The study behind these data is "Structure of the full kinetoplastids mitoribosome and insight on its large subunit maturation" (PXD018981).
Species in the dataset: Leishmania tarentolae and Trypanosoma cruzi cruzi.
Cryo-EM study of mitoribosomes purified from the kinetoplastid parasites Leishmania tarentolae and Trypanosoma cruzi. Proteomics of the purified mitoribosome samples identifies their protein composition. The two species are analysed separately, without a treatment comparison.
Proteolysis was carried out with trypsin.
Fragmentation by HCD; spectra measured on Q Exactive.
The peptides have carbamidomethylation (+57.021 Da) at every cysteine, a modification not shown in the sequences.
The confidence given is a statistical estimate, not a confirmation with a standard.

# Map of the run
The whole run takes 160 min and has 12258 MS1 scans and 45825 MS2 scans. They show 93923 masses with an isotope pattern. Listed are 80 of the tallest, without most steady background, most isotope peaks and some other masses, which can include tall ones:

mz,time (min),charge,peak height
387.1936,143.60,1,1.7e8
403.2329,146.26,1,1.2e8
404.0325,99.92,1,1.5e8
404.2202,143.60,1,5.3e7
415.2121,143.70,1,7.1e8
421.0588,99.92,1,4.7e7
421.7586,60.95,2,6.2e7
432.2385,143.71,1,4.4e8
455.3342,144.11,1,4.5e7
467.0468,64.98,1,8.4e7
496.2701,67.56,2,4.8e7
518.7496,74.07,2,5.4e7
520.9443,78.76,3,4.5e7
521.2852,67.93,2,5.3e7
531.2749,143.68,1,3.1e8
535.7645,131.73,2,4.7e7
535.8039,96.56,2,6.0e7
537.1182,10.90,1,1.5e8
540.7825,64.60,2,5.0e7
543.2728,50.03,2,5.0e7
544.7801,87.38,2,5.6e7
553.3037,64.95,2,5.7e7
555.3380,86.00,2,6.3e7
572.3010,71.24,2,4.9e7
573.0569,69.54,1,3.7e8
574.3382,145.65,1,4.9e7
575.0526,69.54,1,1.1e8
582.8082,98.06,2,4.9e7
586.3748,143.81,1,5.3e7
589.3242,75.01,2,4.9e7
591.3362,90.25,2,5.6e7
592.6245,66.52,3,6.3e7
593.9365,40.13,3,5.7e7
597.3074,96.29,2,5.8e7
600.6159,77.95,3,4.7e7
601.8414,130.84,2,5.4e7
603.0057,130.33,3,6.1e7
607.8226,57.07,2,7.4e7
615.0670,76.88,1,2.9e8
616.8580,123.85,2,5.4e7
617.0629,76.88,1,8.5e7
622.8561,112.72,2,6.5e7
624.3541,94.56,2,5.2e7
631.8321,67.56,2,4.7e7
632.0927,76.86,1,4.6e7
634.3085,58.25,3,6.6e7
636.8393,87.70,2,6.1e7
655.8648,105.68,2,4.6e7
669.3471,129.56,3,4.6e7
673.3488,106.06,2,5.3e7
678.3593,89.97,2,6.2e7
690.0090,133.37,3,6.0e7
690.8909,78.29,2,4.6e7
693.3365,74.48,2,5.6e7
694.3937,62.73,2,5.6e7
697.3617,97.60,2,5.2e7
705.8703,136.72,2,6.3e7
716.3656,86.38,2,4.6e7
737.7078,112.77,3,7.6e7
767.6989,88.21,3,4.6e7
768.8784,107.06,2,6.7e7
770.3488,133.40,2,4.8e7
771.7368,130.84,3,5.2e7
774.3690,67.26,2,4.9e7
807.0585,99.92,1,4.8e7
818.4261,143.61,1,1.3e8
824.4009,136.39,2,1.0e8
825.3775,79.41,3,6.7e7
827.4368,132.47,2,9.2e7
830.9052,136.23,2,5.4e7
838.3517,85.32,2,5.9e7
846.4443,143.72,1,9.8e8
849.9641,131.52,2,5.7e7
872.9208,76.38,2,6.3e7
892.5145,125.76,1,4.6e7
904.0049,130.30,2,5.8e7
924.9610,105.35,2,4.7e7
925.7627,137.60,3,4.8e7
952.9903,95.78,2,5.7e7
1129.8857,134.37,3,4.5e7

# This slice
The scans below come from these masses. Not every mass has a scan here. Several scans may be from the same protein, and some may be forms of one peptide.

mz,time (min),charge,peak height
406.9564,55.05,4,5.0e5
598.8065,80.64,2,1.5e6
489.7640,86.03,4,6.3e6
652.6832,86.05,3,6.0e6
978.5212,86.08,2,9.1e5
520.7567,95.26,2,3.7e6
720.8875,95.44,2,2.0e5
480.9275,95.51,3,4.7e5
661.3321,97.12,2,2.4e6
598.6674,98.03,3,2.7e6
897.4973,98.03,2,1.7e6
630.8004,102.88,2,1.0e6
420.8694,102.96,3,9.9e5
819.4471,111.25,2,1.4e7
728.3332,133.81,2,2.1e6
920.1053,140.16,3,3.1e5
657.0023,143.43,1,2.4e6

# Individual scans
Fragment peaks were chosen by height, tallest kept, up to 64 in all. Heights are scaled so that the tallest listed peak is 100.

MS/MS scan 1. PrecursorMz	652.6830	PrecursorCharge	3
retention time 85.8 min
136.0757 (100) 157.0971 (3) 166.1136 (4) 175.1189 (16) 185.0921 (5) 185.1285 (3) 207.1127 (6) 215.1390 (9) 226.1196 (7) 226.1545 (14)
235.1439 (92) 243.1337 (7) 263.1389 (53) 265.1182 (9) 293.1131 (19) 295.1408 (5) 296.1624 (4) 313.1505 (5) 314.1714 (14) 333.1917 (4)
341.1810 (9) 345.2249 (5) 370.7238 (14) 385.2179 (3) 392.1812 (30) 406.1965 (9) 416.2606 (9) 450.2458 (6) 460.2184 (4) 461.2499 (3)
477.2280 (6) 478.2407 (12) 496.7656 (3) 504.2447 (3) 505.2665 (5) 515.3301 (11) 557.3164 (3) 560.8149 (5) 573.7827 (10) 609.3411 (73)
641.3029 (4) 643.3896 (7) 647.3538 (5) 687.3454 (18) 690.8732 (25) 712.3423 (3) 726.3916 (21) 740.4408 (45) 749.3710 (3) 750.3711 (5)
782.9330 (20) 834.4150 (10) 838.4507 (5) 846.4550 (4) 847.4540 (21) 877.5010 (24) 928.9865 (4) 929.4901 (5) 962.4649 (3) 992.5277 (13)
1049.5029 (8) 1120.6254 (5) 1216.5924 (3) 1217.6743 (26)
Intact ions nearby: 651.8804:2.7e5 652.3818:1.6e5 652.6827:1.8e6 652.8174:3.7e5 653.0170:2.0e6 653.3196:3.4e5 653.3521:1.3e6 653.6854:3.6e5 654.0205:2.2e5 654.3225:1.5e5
Best candidate: VYELAYPKDHPQVAGIR
Probability correct: 0.99
Could also be: nothing close
From: Uncharacterized protein (LtaPh_3026500, A0A640KMQ3)
Peak identities:
136.0757  immonium Y
175.1189  y1
185.1285  internal LA
215.1390  internal EL-CO
226.1196  internal PQ
226.1545  internal PK
235.1439  a2
243.1337  internal EL
263.1389  b2
265.1182  internal YE-CO
293.1131  internal YE
296.1624  internal ELA-H2O
314.1714  internal ELA
341.1810  internal PKD
345.2249  y3
370.7238  y7++
392.1812  b3
406.1965  internal YEL
416.2606  y4
478.2407  internal PKDH
496.7656  y9++
504.2447  internal YPKD
505.2665  b4
515.3301  y5
560.8149  y10++
609.3411  y11++
643.3896  y6
690.8732  y12++
726.3916  y13++
740.4408  y7
782.9330  y14++
838.4507  y15-H2O++
847.4540  y15++
877.5010  y8
928.9865  y16++
929.4901  y16++ isotope
992.5277  y9
1120.6254  y10
1216.5924  b10
1217.6743  y11
Probably co-isolated: ASPSQFPEQWK (2+, m/z 652.82): y2 333.1917, y3 461.2499, y5 687.3454, y6 834.4150, y8 1049.5029

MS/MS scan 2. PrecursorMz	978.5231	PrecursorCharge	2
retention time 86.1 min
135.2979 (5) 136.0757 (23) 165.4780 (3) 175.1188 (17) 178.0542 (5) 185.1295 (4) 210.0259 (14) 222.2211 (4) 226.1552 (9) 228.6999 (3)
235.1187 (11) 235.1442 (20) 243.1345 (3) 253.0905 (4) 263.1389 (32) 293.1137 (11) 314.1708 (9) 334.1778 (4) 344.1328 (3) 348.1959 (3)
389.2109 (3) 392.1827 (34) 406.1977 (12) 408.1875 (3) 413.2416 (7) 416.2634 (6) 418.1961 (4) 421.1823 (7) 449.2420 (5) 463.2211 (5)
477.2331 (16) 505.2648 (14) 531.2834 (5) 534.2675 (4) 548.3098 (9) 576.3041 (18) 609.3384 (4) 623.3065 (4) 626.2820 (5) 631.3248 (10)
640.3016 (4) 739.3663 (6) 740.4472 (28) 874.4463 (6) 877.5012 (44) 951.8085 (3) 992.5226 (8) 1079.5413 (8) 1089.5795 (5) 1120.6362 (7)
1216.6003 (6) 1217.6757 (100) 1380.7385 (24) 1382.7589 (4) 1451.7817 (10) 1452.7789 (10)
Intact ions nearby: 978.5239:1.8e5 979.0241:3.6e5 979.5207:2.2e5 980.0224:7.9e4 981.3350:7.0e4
Same neutral mass as scan 1, in a different charge state and at about the same time. Shared peaks include scan 1's y1, y4, y7, y8, y9, y10, y11 and y11++.
Best candidate: VYELAYPKDHPQVAGIR
Probability correct: 0.99
Could also be: nothing close
From: Uncharacterized protein (LtaPh_3026500, A0A640KMQ3)
Peak identities:
136.0757  immonium Y
175.1188  y1
185.1295  internal LA
226.1552  internal PK
235.1187  internal HP
235.1442  a2
243.1345  internal EL
263.1389  b2
293.1137  internal YE
314.1708  internal ELA
392.1827  b3
406.1977  internal YEL
416.2634  y4
477.2331  internal YELA
505.2648  b4
548.3098  a5
576.3041  b5
609.3384  y11++
739.3663  b6
740.4472  y7
877.5012  y8
992.5226  y9
1079.5413  b9
1120.6362  y10
1216.6003  b10
1217.6757  y11
1380.7385  y12
1451.7817  y13
1452.7789  y13 isotope

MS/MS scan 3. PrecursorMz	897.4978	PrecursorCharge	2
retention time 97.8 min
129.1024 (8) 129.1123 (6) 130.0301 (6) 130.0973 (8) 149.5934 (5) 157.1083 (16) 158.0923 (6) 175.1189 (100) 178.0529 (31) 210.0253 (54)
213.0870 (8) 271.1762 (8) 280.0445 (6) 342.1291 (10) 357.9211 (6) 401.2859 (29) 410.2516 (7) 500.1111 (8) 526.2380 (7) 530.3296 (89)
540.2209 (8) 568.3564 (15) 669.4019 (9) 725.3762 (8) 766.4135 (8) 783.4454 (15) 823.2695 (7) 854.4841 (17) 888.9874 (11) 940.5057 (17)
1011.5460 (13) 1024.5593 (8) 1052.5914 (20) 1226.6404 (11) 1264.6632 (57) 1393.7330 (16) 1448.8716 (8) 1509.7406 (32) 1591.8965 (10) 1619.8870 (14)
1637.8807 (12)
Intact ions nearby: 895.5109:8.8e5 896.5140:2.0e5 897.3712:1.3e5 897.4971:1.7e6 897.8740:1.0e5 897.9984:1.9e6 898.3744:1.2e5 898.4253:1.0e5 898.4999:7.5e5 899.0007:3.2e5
Best candidate: RAQVLTNAPTPDELLR
Probability correct: 0.99
Could also be: nothing close
From: Uncharacterized protein (LtaPh_3026500, A0A640KMQ3)
Peak identities:
129.1123  a1
157.1083  y1-H2O
158.0923  y1-NH3
175.1189  y1
213.0870  internal PD
271.1762  y2-NH3
342.1291  internal PDE
401.2859  y3
530.3296  y4
568.3564  b5
669.4019  b6
725.3762  y6-NH3
766.4135  b7-NH3
783.4454  b7
854.4841  b8
888.9874  p-NH3++
940.5057  y8
1011.5460  y9
1052.5914  b10
1226.6404  y11
1264.6632  b12
1619.8870  b15
1637.8807  y15

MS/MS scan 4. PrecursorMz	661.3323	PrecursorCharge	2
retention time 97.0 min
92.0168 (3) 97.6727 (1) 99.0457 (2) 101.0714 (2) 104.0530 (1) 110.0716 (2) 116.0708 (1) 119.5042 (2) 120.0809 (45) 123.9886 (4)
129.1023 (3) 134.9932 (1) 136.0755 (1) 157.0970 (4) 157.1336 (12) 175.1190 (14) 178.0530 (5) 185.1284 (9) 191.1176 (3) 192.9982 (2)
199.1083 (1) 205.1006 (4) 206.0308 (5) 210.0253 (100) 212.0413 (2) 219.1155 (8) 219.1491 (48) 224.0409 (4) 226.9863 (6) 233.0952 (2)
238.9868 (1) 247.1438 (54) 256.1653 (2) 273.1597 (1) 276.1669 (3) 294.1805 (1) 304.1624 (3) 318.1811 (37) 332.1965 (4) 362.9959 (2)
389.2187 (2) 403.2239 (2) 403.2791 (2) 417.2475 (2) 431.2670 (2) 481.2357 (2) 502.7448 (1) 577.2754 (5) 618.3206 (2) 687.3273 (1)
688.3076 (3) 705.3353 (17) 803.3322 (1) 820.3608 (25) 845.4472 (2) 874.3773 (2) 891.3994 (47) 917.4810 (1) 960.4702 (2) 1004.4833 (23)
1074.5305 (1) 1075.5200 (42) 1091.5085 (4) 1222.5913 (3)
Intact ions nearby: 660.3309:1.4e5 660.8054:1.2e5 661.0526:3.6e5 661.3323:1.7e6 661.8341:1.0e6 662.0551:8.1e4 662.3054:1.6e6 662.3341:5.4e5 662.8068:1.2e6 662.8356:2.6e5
Best candidate: VFALADQCLER
Probability correct: 0.99
Could also be: nothing close
From: Uncharacterized protein (LtaPh_3026500, A0A640KMQ3)
Peak identities:
101.0714  immonium Q
120.0809  immonium F
157.1336  internal AL-CO
175.1190  y1
185.1284  internal AL
219.1491  a2
247.1438  b2
256.1653  internal ALA
304.1624  y2
318.1811  b3
332.1965  internal FAL
417.2475  y3
431.2670  b4
502.7448  y8++
577.2754  y4
687.3273  y5-H2O
688.3076  y5-NH3
705.3353  y5
803.3322  y6-NH3
820.3608  y6
874.3773  y7-NH3
891.3994  y7
1004.4833  y8
1075.5200  y9
1222.5913  y10
Probably co-isolated: TMMDNLNLDTR (2+, m/z 662.31): b2 233.0952, y2 276.1669, y5 618.3206, y7 845.4472, y8 960.4702, y9 1091.5085

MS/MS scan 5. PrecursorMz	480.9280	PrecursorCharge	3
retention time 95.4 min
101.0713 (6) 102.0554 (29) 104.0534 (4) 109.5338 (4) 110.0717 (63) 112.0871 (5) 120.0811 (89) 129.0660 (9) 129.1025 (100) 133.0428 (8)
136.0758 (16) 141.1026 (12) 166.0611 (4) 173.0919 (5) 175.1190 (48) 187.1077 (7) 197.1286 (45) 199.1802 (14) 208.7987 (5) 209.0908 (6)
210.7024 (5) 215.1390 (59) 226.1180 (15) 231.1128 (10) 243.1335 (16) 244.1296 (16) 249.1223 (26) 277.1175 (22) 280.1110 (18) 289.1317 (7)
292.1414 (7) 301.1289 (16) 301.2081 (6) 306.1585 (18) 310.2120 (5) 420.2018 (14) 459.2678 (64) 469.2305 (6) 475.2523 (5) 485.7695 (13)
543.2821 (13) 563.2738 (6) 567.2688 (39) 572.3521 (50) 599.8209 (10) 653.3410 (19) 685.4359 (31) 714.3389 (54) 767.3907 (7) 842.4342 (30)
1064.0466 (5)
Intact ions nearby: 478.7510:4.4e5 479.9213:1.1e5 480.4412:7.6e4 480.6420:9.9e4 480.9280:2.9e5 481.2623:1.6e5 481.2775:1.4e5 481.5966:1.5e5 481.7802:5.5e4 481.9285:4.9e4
Best candidate: ELIDKKFFNMR
Probability correct: 0.99
Could also be: nothing close
From: Uncharacterized protein (LtaPh_3026500, A0A640KMQ3)
Peak identities:
102.0554  a1
104.0534  immonium M
112.0871  immonium R-NH3
120.0811  immonium F
175.1190  y1
215.1390  a2
243.1335  b2
244.1296  internal DK
289.1317  y2-NH3
306.1585  y2
420.2018  y3
475.2523  p-NH3+++
485.7695  y7++
543.2821  y8++
567.2688  y4
599.8209  y9++
714.3389  y5
842.4342  y6

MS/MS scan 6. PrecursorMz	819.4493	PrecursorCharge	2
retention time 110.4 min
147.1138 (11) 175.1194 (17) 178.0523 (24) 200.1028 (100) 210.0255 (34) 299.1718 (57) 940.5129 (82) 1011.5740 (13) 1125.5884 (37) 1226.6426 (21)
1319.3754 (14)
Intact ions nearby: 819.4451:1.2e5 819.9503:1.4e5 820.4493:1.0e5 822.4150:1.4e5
Relative to scan 3, this peptide measures about 156.10 Da lighter. Shared peaks include that scan's y1, y8 and y11.
Best candidate: AQVLTNAPTPDELLR
Probability correct: 0.90
Could also be: nothing close
From: Uncharacterized protein (LtaPh_3026500, A0A640KMQ3)
Peak identities:
175.1194  y1
200.1028  b2
299.1718  b3
940.5129  y8
1125.5884  y10
1226.6426  y11

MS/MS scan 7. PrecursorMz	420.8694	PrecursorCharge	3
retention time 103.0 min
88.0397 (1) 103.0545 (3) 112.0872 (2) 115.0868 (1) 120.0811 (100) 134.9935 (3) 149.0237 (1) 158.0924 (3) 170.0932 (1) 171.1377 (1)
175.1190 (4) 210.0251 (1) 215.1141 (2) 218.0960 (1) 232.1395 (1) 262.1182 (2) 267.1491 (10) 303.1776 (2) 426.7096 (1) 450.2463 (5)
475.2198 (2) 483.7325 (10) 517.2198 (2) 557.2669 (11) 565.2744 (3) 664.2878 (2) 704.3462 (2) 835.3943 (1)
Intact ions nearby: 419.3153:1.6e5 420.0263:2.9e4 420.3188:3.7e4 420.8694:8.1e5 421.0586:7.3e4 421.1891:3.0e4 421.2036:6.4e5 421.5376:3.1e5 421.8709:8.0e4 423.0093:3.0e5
Best candidate: FFNMRDFAGR
Probability correct: 0.99
Could also be: nothing close
From: Uncharacterized protein (LtaPh_3026500, A0A640KMQ3)
Peak identities:
88.0397  immonium D
112.0872  immonium R-NH3
120.0811  immonium F
158.0924  y1-NH3
175.1190  y1
215.1141  y2-NH3
232.1395  y2
262.1182  internal FN
267.1491  a2
303.1776  y3
426.7096  y7++
450.2463  y4
475.2198  y8-NH3++
483.7325  y8++
517.2198  internal NMRD
557.2669  y9++
565.2744  y5
704.3462  y6-NH3
835.3943  y7-NH3

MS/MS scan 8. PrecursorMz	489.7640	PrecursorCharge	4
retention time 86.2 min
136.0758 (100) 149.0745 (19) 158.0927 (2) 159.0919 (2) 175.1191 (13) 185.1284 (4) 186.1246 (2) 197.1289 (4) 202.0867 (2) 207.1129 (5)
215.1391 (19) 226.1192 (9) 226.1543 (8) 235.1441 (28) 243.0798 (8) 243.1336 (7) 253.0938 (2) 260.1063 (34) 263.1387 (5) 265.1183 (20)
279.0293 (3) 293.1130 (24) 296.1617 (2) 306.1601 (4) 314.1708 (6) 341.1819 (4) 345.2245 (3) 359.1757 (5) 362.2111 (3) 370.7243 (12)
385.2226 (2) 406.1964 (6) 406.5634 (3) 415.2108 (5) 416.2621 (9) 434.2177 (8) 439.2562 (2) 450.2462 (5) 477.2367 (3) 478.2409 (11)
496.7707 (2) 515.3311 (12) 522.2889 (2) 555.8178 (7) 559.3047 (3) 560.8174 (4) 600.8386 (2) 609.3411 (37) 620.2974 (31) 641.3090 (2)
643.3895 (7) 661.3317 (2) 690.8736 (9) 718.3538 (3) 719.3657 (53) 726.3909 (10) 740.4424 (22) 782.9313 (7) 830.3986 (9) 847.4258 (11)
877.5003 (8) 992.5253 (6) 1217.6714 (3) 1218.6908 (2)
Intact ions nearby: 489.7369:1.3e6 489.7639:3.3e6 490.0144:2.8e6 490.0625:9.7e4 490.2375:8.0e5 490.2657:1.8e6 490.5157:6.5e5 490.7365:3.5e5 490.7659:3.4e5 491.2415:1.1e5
The same neutral mass as scan 1, at another charge and at about the same time. The peaks in common include scan 1's y9, y9++, y10++, y11, y11++, y12++, y13++ and y14++.
Best candidate: VYELAYPKDHPQVAGIR
Probability correct: 0.99
Could also be: nothing close
From: Uncharacterized protein (LtaPh_3026500, A0A640KMQ3)
Peak identities:
136.0758  immonium Y
158.0927  y1-NH3
175.1191  y1
185.1284  internal LA
215.1391  internal EL-CO
226.1192  internal PQ
226.1543  internal PK
235.1441  a2
243.1336  internal EL
253.0938  internal DH
263.1387  b2
265.1183  internal YE-CO
293.1130  internal YE
296.1617  internal ELA-H2O
314.1708  internal ELA
341.1819  internal PKD
345.2245  y3
362.2111  y7-NH3++
370.7243  y7++
406.1964  internal YEL
406.5634  y11+++
416.2621  y4
439.2562  y8++
477.2367  internal YELA
478.2409  internal PKDH
496.7707  y9++
515.3311  y5
522.2889  y14+++
560.8174  y10++
609.3411  y11++
643.3895  y6
690.8736  y12++
726.3909  y13++
740.4424  y7
782.9313  y14++
877.5003  y8
992.5253  y9
1217.6714  y11
Probably co-isolated: MQVWQMR (2+, m/z 489.74): b2 260.1063, y2 306.1601, b3 359.1757, y3 434.2177, y4 620.2974, y5 719.3657, y6 847.4258

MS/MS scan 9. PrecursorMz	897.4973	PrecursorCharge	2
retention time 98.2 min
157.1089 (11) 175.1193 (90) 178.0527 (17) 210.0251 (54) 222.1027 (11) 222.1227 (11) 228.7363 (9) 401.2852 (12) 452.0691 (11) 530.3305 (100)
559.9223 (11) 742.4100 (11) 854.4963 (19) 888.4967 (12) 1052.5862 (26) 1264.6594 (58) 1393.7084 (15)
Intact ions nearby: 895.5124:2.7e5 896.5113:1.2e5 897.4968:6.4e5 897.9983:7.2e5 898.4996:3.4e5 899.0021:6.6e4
The same precursor as scan 3 and at about the same time. Recurring here: scan 3's b10, b12, y1, y3 and y4.
Best candidate: RAQVLTNAPTPDELLR
Probability correct: 0.90
Could also be: nothing close
From: Uncharacterized protein (LtaPh_3026500, A0A640KMQ3)
Peak identities:
157.1089  y1-H2O
175.1193  y1
401.2852  y3
530.3305  y4
742.4100  y6
888.4967  p-H2O++
1052.5862  b10
1264.6594  b12
1393.7084  b13

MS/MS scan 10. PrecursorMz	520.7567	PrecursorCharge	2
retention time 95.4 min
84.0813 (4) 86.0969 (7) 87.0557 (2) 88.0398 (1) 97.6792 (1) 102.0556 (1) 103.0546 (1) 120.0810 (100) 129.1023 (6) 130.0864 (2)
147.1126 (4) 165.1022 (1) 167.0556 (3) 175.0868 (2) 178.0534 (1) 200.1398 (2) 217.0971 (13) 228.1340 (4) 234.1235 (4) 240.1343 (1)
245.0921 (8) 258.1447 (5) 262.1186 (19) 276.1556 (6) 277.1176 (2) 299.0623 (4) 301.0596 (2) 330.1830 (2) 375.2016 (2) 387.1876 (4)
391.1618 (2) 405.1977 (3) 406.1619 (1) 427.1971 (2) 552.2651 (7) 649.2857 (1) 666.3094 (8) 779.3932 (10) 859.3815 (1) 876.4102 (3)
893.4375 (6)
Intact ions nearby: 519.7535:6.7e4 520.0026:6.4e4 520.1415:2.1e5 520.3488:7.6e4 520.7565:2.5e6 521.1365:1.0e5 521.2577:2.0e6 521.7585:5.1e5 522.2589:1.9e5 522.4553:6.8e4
Best candidate: FNLNFEEK
Probability correct: 0.99
Could also be: nothing close
From: Uncharacterized protein (LtaPh_3026500, A0A640KMQ3)
Peak identities:
84.0813  immonium K-NH3
86.0969  immonium L/I
87.0557  immonium N
102.0556  immonium E
120.0810  immonium F
129.1023  y1-H2O
130.0864  y1-NH3
147.1126  y1
200.1398  internal NL-CO
228.1340  internal NL
234.1235  a2
245.0921  b2-NH3
258.1447  y2-H2O
262.1186  b2
276.1556  y2
277.1176  internal FE
375.2016  b3
387.1876  y3-H2O
391.1618  internal NFE
405.1977  y3
406.1619  internal FEE
552.2651  y4
649.2857  y5-NH3
666.3094  y5
779.3932  y6
876.4102  y7-NH3
893.4375  y7

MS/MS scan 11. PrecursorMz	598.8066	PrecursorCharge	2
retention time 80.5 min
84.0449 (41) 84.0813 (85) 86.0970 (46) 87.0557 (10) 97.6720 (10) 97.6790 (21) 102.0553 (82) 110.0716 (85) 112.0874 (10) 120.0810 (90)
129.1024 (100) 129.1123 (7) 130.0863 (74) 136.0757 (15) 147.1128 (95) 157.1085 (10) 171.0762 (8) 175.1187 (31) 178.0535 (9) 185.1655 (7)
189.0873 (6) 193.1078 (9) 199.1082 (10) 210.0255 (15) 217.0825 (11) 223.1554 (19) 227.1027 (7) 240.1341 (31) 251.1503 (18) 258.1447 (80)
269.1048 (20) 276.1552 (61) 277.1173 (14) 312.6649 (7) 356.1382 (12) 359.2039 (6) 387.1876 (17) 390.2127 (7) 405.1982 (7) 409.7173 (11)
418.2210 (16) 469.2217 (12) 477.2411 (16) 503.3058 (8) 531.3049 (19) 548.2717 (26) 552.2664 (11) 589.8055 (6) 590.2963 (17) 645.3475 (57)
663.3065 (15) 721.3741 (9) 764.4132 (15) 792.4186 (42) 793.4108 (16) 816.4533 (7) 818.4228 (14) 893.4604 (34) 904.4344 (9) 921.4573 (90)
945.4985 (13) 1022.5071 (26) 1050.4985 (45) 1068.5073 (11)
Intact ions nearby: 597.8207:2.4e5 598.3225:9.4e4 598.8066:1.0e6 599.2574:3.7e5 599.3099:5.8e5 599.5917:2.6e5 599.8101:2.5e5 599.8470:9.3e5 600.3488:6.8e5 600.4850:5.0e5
Relative to scan 10, the neutral mass is about 156.10 Da heavier. The peaks in common include that scan's y1, y2, y3 and y4. Moved by the same mass: scan 10's b2 to 418.2210 (b3 here), b3 to 531.3049 (b4 here).
Best candidate: RFNLNFEEK
Probability correct: 0.99
Could also be: nothing close
From: Uncharacterized protein (LtaPh_3026500, A0A640KMQ3)
Peak identities:
84.0449  immonium E-H2O
84.0813  immonium K-NH3
86.0970  immonium L/I
87.0557  immonium N
102.0553  immonium E
112.0874  immonium R-NH3
120.0810  immonium F
129.1024  y1-H2O
129.1123  a1
130.0863  y1-NH3
147.1128  y1
258.1447  y2-H2O
276.1552  y2
277.1173  internal FE
387.1876  y3-H2O
405.1982  y3
418.2210  b3
503.3058  a4
531.3049  b4
552.2664  y4
589.8055  p-H2O++
590.2963  p-NH3++
645.3475  b5
792.4186  b6
893.4604  a7
904.4344  b7-NH3
921.4573  b7
1022.5071  a8
1050.4985  b8

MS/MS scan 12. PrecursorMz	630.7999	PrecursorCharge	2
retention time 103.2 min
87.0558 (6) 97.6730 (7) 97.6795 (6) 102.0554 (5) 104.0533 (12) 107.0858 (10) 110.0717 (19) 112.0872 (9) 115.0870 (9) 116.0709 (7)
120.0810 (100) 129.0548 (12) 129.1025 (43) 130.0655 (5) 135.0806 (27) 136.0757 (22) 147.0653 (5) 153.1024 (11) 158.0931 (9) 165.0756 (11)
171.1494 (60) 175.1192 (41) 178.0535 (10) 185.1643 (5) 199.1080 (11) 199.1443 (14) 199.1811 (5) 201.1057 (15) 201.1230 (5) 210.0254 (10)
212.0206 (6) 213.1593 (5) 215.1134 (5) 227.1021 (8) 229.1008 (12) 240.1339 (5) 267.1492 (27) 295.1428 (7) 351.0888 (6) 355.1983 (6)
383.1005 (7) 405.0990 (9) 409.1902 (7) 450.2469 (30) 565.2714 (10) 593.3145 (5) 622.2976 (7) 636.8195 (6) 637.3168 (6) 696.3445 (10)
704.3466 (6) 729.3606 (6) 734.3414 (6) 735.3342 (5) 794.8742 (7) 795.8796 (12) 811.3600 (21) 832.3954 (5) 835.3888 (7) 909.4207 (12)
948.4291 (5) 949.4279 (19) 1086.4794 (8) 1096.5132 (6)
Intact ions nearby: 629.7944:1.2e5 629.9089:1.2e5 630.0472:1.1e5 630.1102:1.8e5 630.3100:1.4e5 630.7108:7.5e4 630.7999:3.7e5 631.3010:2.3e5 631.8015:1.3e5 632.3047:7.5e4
The same neutral mass as scan 7, at another charge and at about the same time. Shared peaks include scan 7's y1, y4 and y5.
Best candidate: FFNMRDFAGR
Probability correct: 0.99
Could also be: nothing close
From: Uncharacterized protein (LtaPh_3026500, A0A640KMQ3)
Peak identities:
87.0558  immonium N
104.0533  immonium M
112.0872  immonium R-NH3
120.0810  immonium F
158.0931  y1-NH3
175.1192  y1
215.1134  y2-NH3
267.1492  a2
295.1428  b2
409.1902  b3
450.2469  y4
565.2714  y5
622.2976  p-NH3++
704.3466  y6-NH3
811.3600  b6
835.3888  y7-NH3
948.4291  y8-H2O
949.4279  y8-NH3
1086.4794  b9
1096.5132  y9-NH3

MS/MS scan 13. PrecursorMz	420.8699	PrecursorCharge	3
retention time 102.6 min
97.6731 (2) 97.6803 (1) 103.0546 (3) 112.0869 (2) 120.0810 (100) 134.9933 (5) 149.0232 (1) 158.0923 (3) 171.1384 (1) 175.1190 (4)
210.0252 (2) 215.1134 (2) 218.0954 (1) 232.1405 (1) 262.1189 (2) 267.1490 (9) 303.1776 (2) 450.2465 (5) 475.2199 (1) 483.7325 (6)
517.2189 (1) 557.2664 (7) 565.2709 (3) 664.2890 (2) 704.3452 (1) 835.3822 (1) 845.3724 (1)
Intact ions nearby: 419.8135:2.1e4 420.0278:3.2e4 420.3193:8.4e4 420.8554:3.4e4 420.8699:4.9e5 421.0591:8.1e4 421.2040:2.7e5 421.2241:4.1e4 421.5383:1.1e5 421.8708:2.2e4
Same precursor as scan 7 and at about the same time. The peaks in common include scan 7's y1, y2, y3, y4, y5, y8++ and y9++.
Best candidate: FFNMRDFAGR
Probability correct: 0.99
Could also be: nothing close
From: Uncharacterized protein (LtaPh_3026500, A0A640KMQ3)
Peak identities:
112.0869  immonium R-NH3
120.0810  immonium F
158.0923  y1-NH3
175.1190  y1
215.1134  y2-NH3
232.1405  y2
262.1189  internal FN
267.1490  a2
303.1776  y3
450.2465  y4
475.2199  y8-NH3++
483.7325  y8++
517.2189  internal NMRD
557.2664  y9++
565.2709  y5
704.3452  y6-NH3
835.3822  y7-NH3

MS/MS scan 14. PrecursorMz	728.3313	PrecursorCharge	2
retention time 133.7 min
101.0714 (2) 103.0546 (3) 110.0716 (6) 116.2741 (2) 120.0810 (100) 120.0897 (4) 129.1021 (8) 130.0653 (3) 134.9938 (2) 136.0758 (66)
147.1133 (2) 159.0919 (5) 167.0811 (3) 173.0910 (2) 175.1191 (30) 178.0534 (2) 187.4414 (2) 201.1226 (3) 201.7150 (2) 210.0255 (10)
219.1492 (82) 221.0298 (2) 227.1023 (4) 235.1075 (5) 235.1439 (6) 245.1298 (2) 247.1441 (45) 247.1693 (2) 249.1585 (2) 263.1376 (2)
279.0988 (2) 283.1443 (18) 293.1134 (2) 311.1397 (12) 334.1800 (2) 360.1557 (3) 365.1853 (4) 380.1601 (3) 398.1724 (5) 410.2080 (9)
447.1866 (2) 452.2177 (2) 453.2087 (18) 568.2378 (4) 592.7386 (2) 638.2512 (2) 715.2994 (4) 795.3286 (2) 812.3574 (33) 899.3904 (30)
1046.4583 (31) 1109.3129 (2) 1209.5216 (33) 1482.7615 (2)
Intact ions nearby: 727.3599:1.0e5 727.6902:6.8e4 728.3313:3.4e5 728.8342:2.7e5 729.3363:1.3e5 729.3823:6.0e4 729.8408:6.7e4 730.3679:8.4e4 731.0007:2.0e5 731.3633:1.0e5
Best candidate: FVYFSPFDYDR
Probability correct: 0.99
Could also be: nothing close
From: Uncharacterized protein (LtaPh_3026500, A0A640KMQ3)
Peak identities:
120.0810  immonium F
136.0758  immonium Y
175.1191  y1
219.1492  a2
235.1075  internal FS
235.1439  internal VY-CO
245.1298  internal PF
247.1441  b2
263.1376  internal VY
279.0988  internal DY
283.1443  internal YF-CO
311.1397  internal YF
360.1557  internal PFD
398.1724  y6-NH3++
410.2080  b3
447.1866  internal SPFD
453.2087  y3
568.2378  y4
715.2994  y5
795.3286  y6-NH3
812.3574  y6
899.3904  y7
1046.4583  y8
1209.5216  y9

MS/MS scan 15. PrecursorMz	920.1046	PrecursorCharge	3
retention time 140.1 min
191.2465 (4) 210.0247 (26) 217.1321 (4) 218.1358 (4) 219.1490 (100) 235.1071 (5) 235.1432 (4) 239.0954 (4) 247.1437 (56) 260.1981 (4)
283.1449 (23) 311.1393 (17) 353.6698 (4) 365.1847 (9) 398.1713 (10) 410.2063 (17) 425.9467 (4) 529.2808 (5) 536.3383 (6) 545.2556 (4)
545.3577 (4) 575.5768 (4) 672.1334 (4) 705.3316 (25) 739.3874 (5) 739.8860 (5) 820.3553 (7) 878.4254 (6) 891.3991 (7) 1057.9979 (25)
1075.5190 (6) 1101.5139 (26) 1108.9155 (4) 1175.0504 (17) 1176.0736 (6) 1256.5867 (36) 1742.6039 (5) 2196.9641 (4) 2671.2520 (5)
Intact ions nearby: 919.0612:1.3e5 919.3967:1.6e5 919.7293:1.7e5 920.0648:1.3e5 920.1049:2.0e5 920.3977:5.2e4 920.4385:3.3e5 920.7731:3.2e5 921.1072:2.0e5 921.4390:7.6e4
Compared with scan 4, this peptide measures about 1436.64 Da heavier. Shared peaks include that scan's y5, y6, y7 and y9.
Best candidate: FVYFSPFDYDRVFALADQCLER
Probability correct: 0.90
Could also be: nothing close
From: Uncharacterized protein (LtaPh_3026500, A0A640KMQ3)
Peak identities:
219.1490  a2
235.1071  internal FS
247.1437  b2
283.1449  internal YF-CO
311.1393  internal YF
398.1713  internal YFS
410.2063  b3
705.3316  y5
739.3874  y12++
739.8860  y12++ isotope
820.3553  y6
878.4254  y14++
891.3991  y7
1057.9979  y17++
1075.5190  y9
1101.5139  y18++
1175.0504  y19++
1256.5867  y20++

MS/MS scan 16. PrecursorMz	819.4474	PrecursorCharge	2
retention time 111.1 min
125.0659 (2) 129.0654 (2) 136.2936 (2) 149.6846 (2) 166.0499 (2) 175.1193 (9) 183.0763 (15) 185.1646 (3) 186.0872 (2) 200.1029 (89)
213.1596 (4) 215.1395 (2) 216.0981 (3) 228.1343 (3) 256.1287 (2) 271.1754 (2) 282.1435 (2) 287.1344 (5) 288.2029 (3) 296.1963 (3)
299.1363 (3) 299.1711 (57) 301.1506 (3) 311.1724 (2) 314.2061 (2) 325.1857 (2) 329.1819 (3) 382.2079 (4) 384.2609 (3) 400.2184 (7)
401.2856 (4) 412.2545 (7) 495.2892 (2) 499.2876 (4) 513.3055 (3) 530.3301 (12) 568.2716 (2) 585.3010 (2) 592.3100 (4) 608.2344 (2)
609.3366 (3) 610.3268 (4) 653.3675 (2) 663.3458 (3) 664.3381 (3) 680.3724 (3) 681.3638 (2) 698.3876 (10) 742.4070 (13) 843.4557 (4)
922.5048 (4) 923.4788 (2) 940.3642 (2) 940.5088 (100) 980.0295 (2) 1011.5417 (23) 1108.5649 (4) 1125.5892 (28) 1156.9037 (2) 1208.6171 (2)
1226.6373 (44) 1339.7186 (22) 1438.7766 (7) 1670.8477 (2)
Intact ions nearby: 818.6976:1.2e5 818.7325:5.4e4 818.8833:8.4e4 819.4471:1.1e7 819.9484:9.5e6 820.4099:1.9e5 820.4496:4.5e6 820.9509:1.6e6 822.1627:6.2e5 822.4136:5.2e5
Same precursor as scan 6. The peaks in common include that scan's b2, b3, y1, y8, y10 and y11.
Best candidate: AQVLTNAPTPDELLR
Probability correct: 0.99
Could also be: nothing close
From: Uncharacterized protein (LtaPh_3026500, A0A640KMQ3)
Peak identities:
175.1193  y1
183.0763  b2-NH3
185.1646  internal VL-CO
186.0872  internal NA
200.1029  b2
213.1596  internal VL
215.1395  internal LT
216.0981  internal TN
228.1343  internal QV
271.1754  a3
282.1435  b3-NH3
287.1344  internal TNA
288.2029  y2
296.1963  internal VLT-H2O
299.1711  b3
311.1724  internal LTN-H2O
314.2061  internal VLT
329.1819  internal LTN
384.2609  y3-NH3
400.2184  internal LTNA
401.2856  y3
412.2545  b4
495.2892  b5-H2O
513.3055  b5
530.3301  y4
609.3366  b6-H2O
680.3724  b7-H2O
681.3638  b7-NH3
698.3876  b7
742.4070  y6
843.4557  y7
922.5048  y8-H2O
923.4788  y8-NH3
940.5088  y8
1011.5417  y9
1108.5649  b11
1125.5892  y10
1208.6171  y11-H2O
1226.6373  y11
1339.7186  y12
1438.7766  y13

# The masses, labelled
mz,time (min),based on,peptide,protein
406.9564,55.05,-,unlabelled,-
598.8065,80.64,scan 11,RFNLNFEEK,Uncharacterized protein (A0A640KMQ3)
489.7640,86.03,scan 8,VYELAYPKDHPQVAGIR,Uncharacterized protein (A0A640KMQ3)
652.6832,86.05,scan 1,VYELAYPKDHPQVAGIR,Uncharacterized protein (A0A640KMQ3)
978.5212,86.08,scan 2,VYELAYPKDHPQVAGIR,Uncharacterized protein (A0A640KMQ3)
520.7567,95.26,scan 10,FNLNFEEK,Uncharacterized protein (A0A640KMQ3)
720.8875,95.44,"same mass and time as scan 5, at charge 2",ELIDKKFFNMR,Uncharacterized protein (A0A640KMQ3)
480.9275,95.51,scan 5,ELIDKKFFNMR,Uncharacterized protein (A0A640KMQ3)
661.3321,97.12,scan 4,VFALADQCLER,Uncharacterized protein (A0A640KMQ3)
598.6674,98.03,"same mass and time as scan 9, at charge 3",RAQVLTNAPTPDELLR,Uncharacterized protein (A0A640KMQ3)
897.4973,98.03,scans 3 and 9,RAQVLTNAPTPDELLR,Uncharacterized protein (A0A640KMQ3)
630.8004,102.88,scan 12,FFNMRDFAGR,Uncharacterized protein (A0A640KMQ3)
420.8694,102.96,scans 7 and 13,FFNMRDFAGR,Uncharacterized protein (A0A640KMQ3)
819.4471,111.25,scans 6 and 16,AQVLTNAPTPDELLR,Uncharacterized protein (A0A640KMQ3)
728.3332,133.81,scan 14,FVYFSPFDYDR,Uncharacterized protein (A0A640KMQ3)
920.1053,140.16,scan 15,FVYFSPFDYDRVFALADQCLER,Uncharacterized protein (A0A640KMQ3)
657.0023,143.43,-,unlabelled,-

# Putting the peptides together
- Scans 1, 2, 3, 4, 5, 6, 7, 8, 9, 10, 11, 12, 13, 14, 15 and 16: 10 peptides of Uncharacterized protein (LtaPh_3026500, A0A640KMQ3). These scans cover residues 245-261, 351-381, 404-419 and 430-445 of its 515 residues.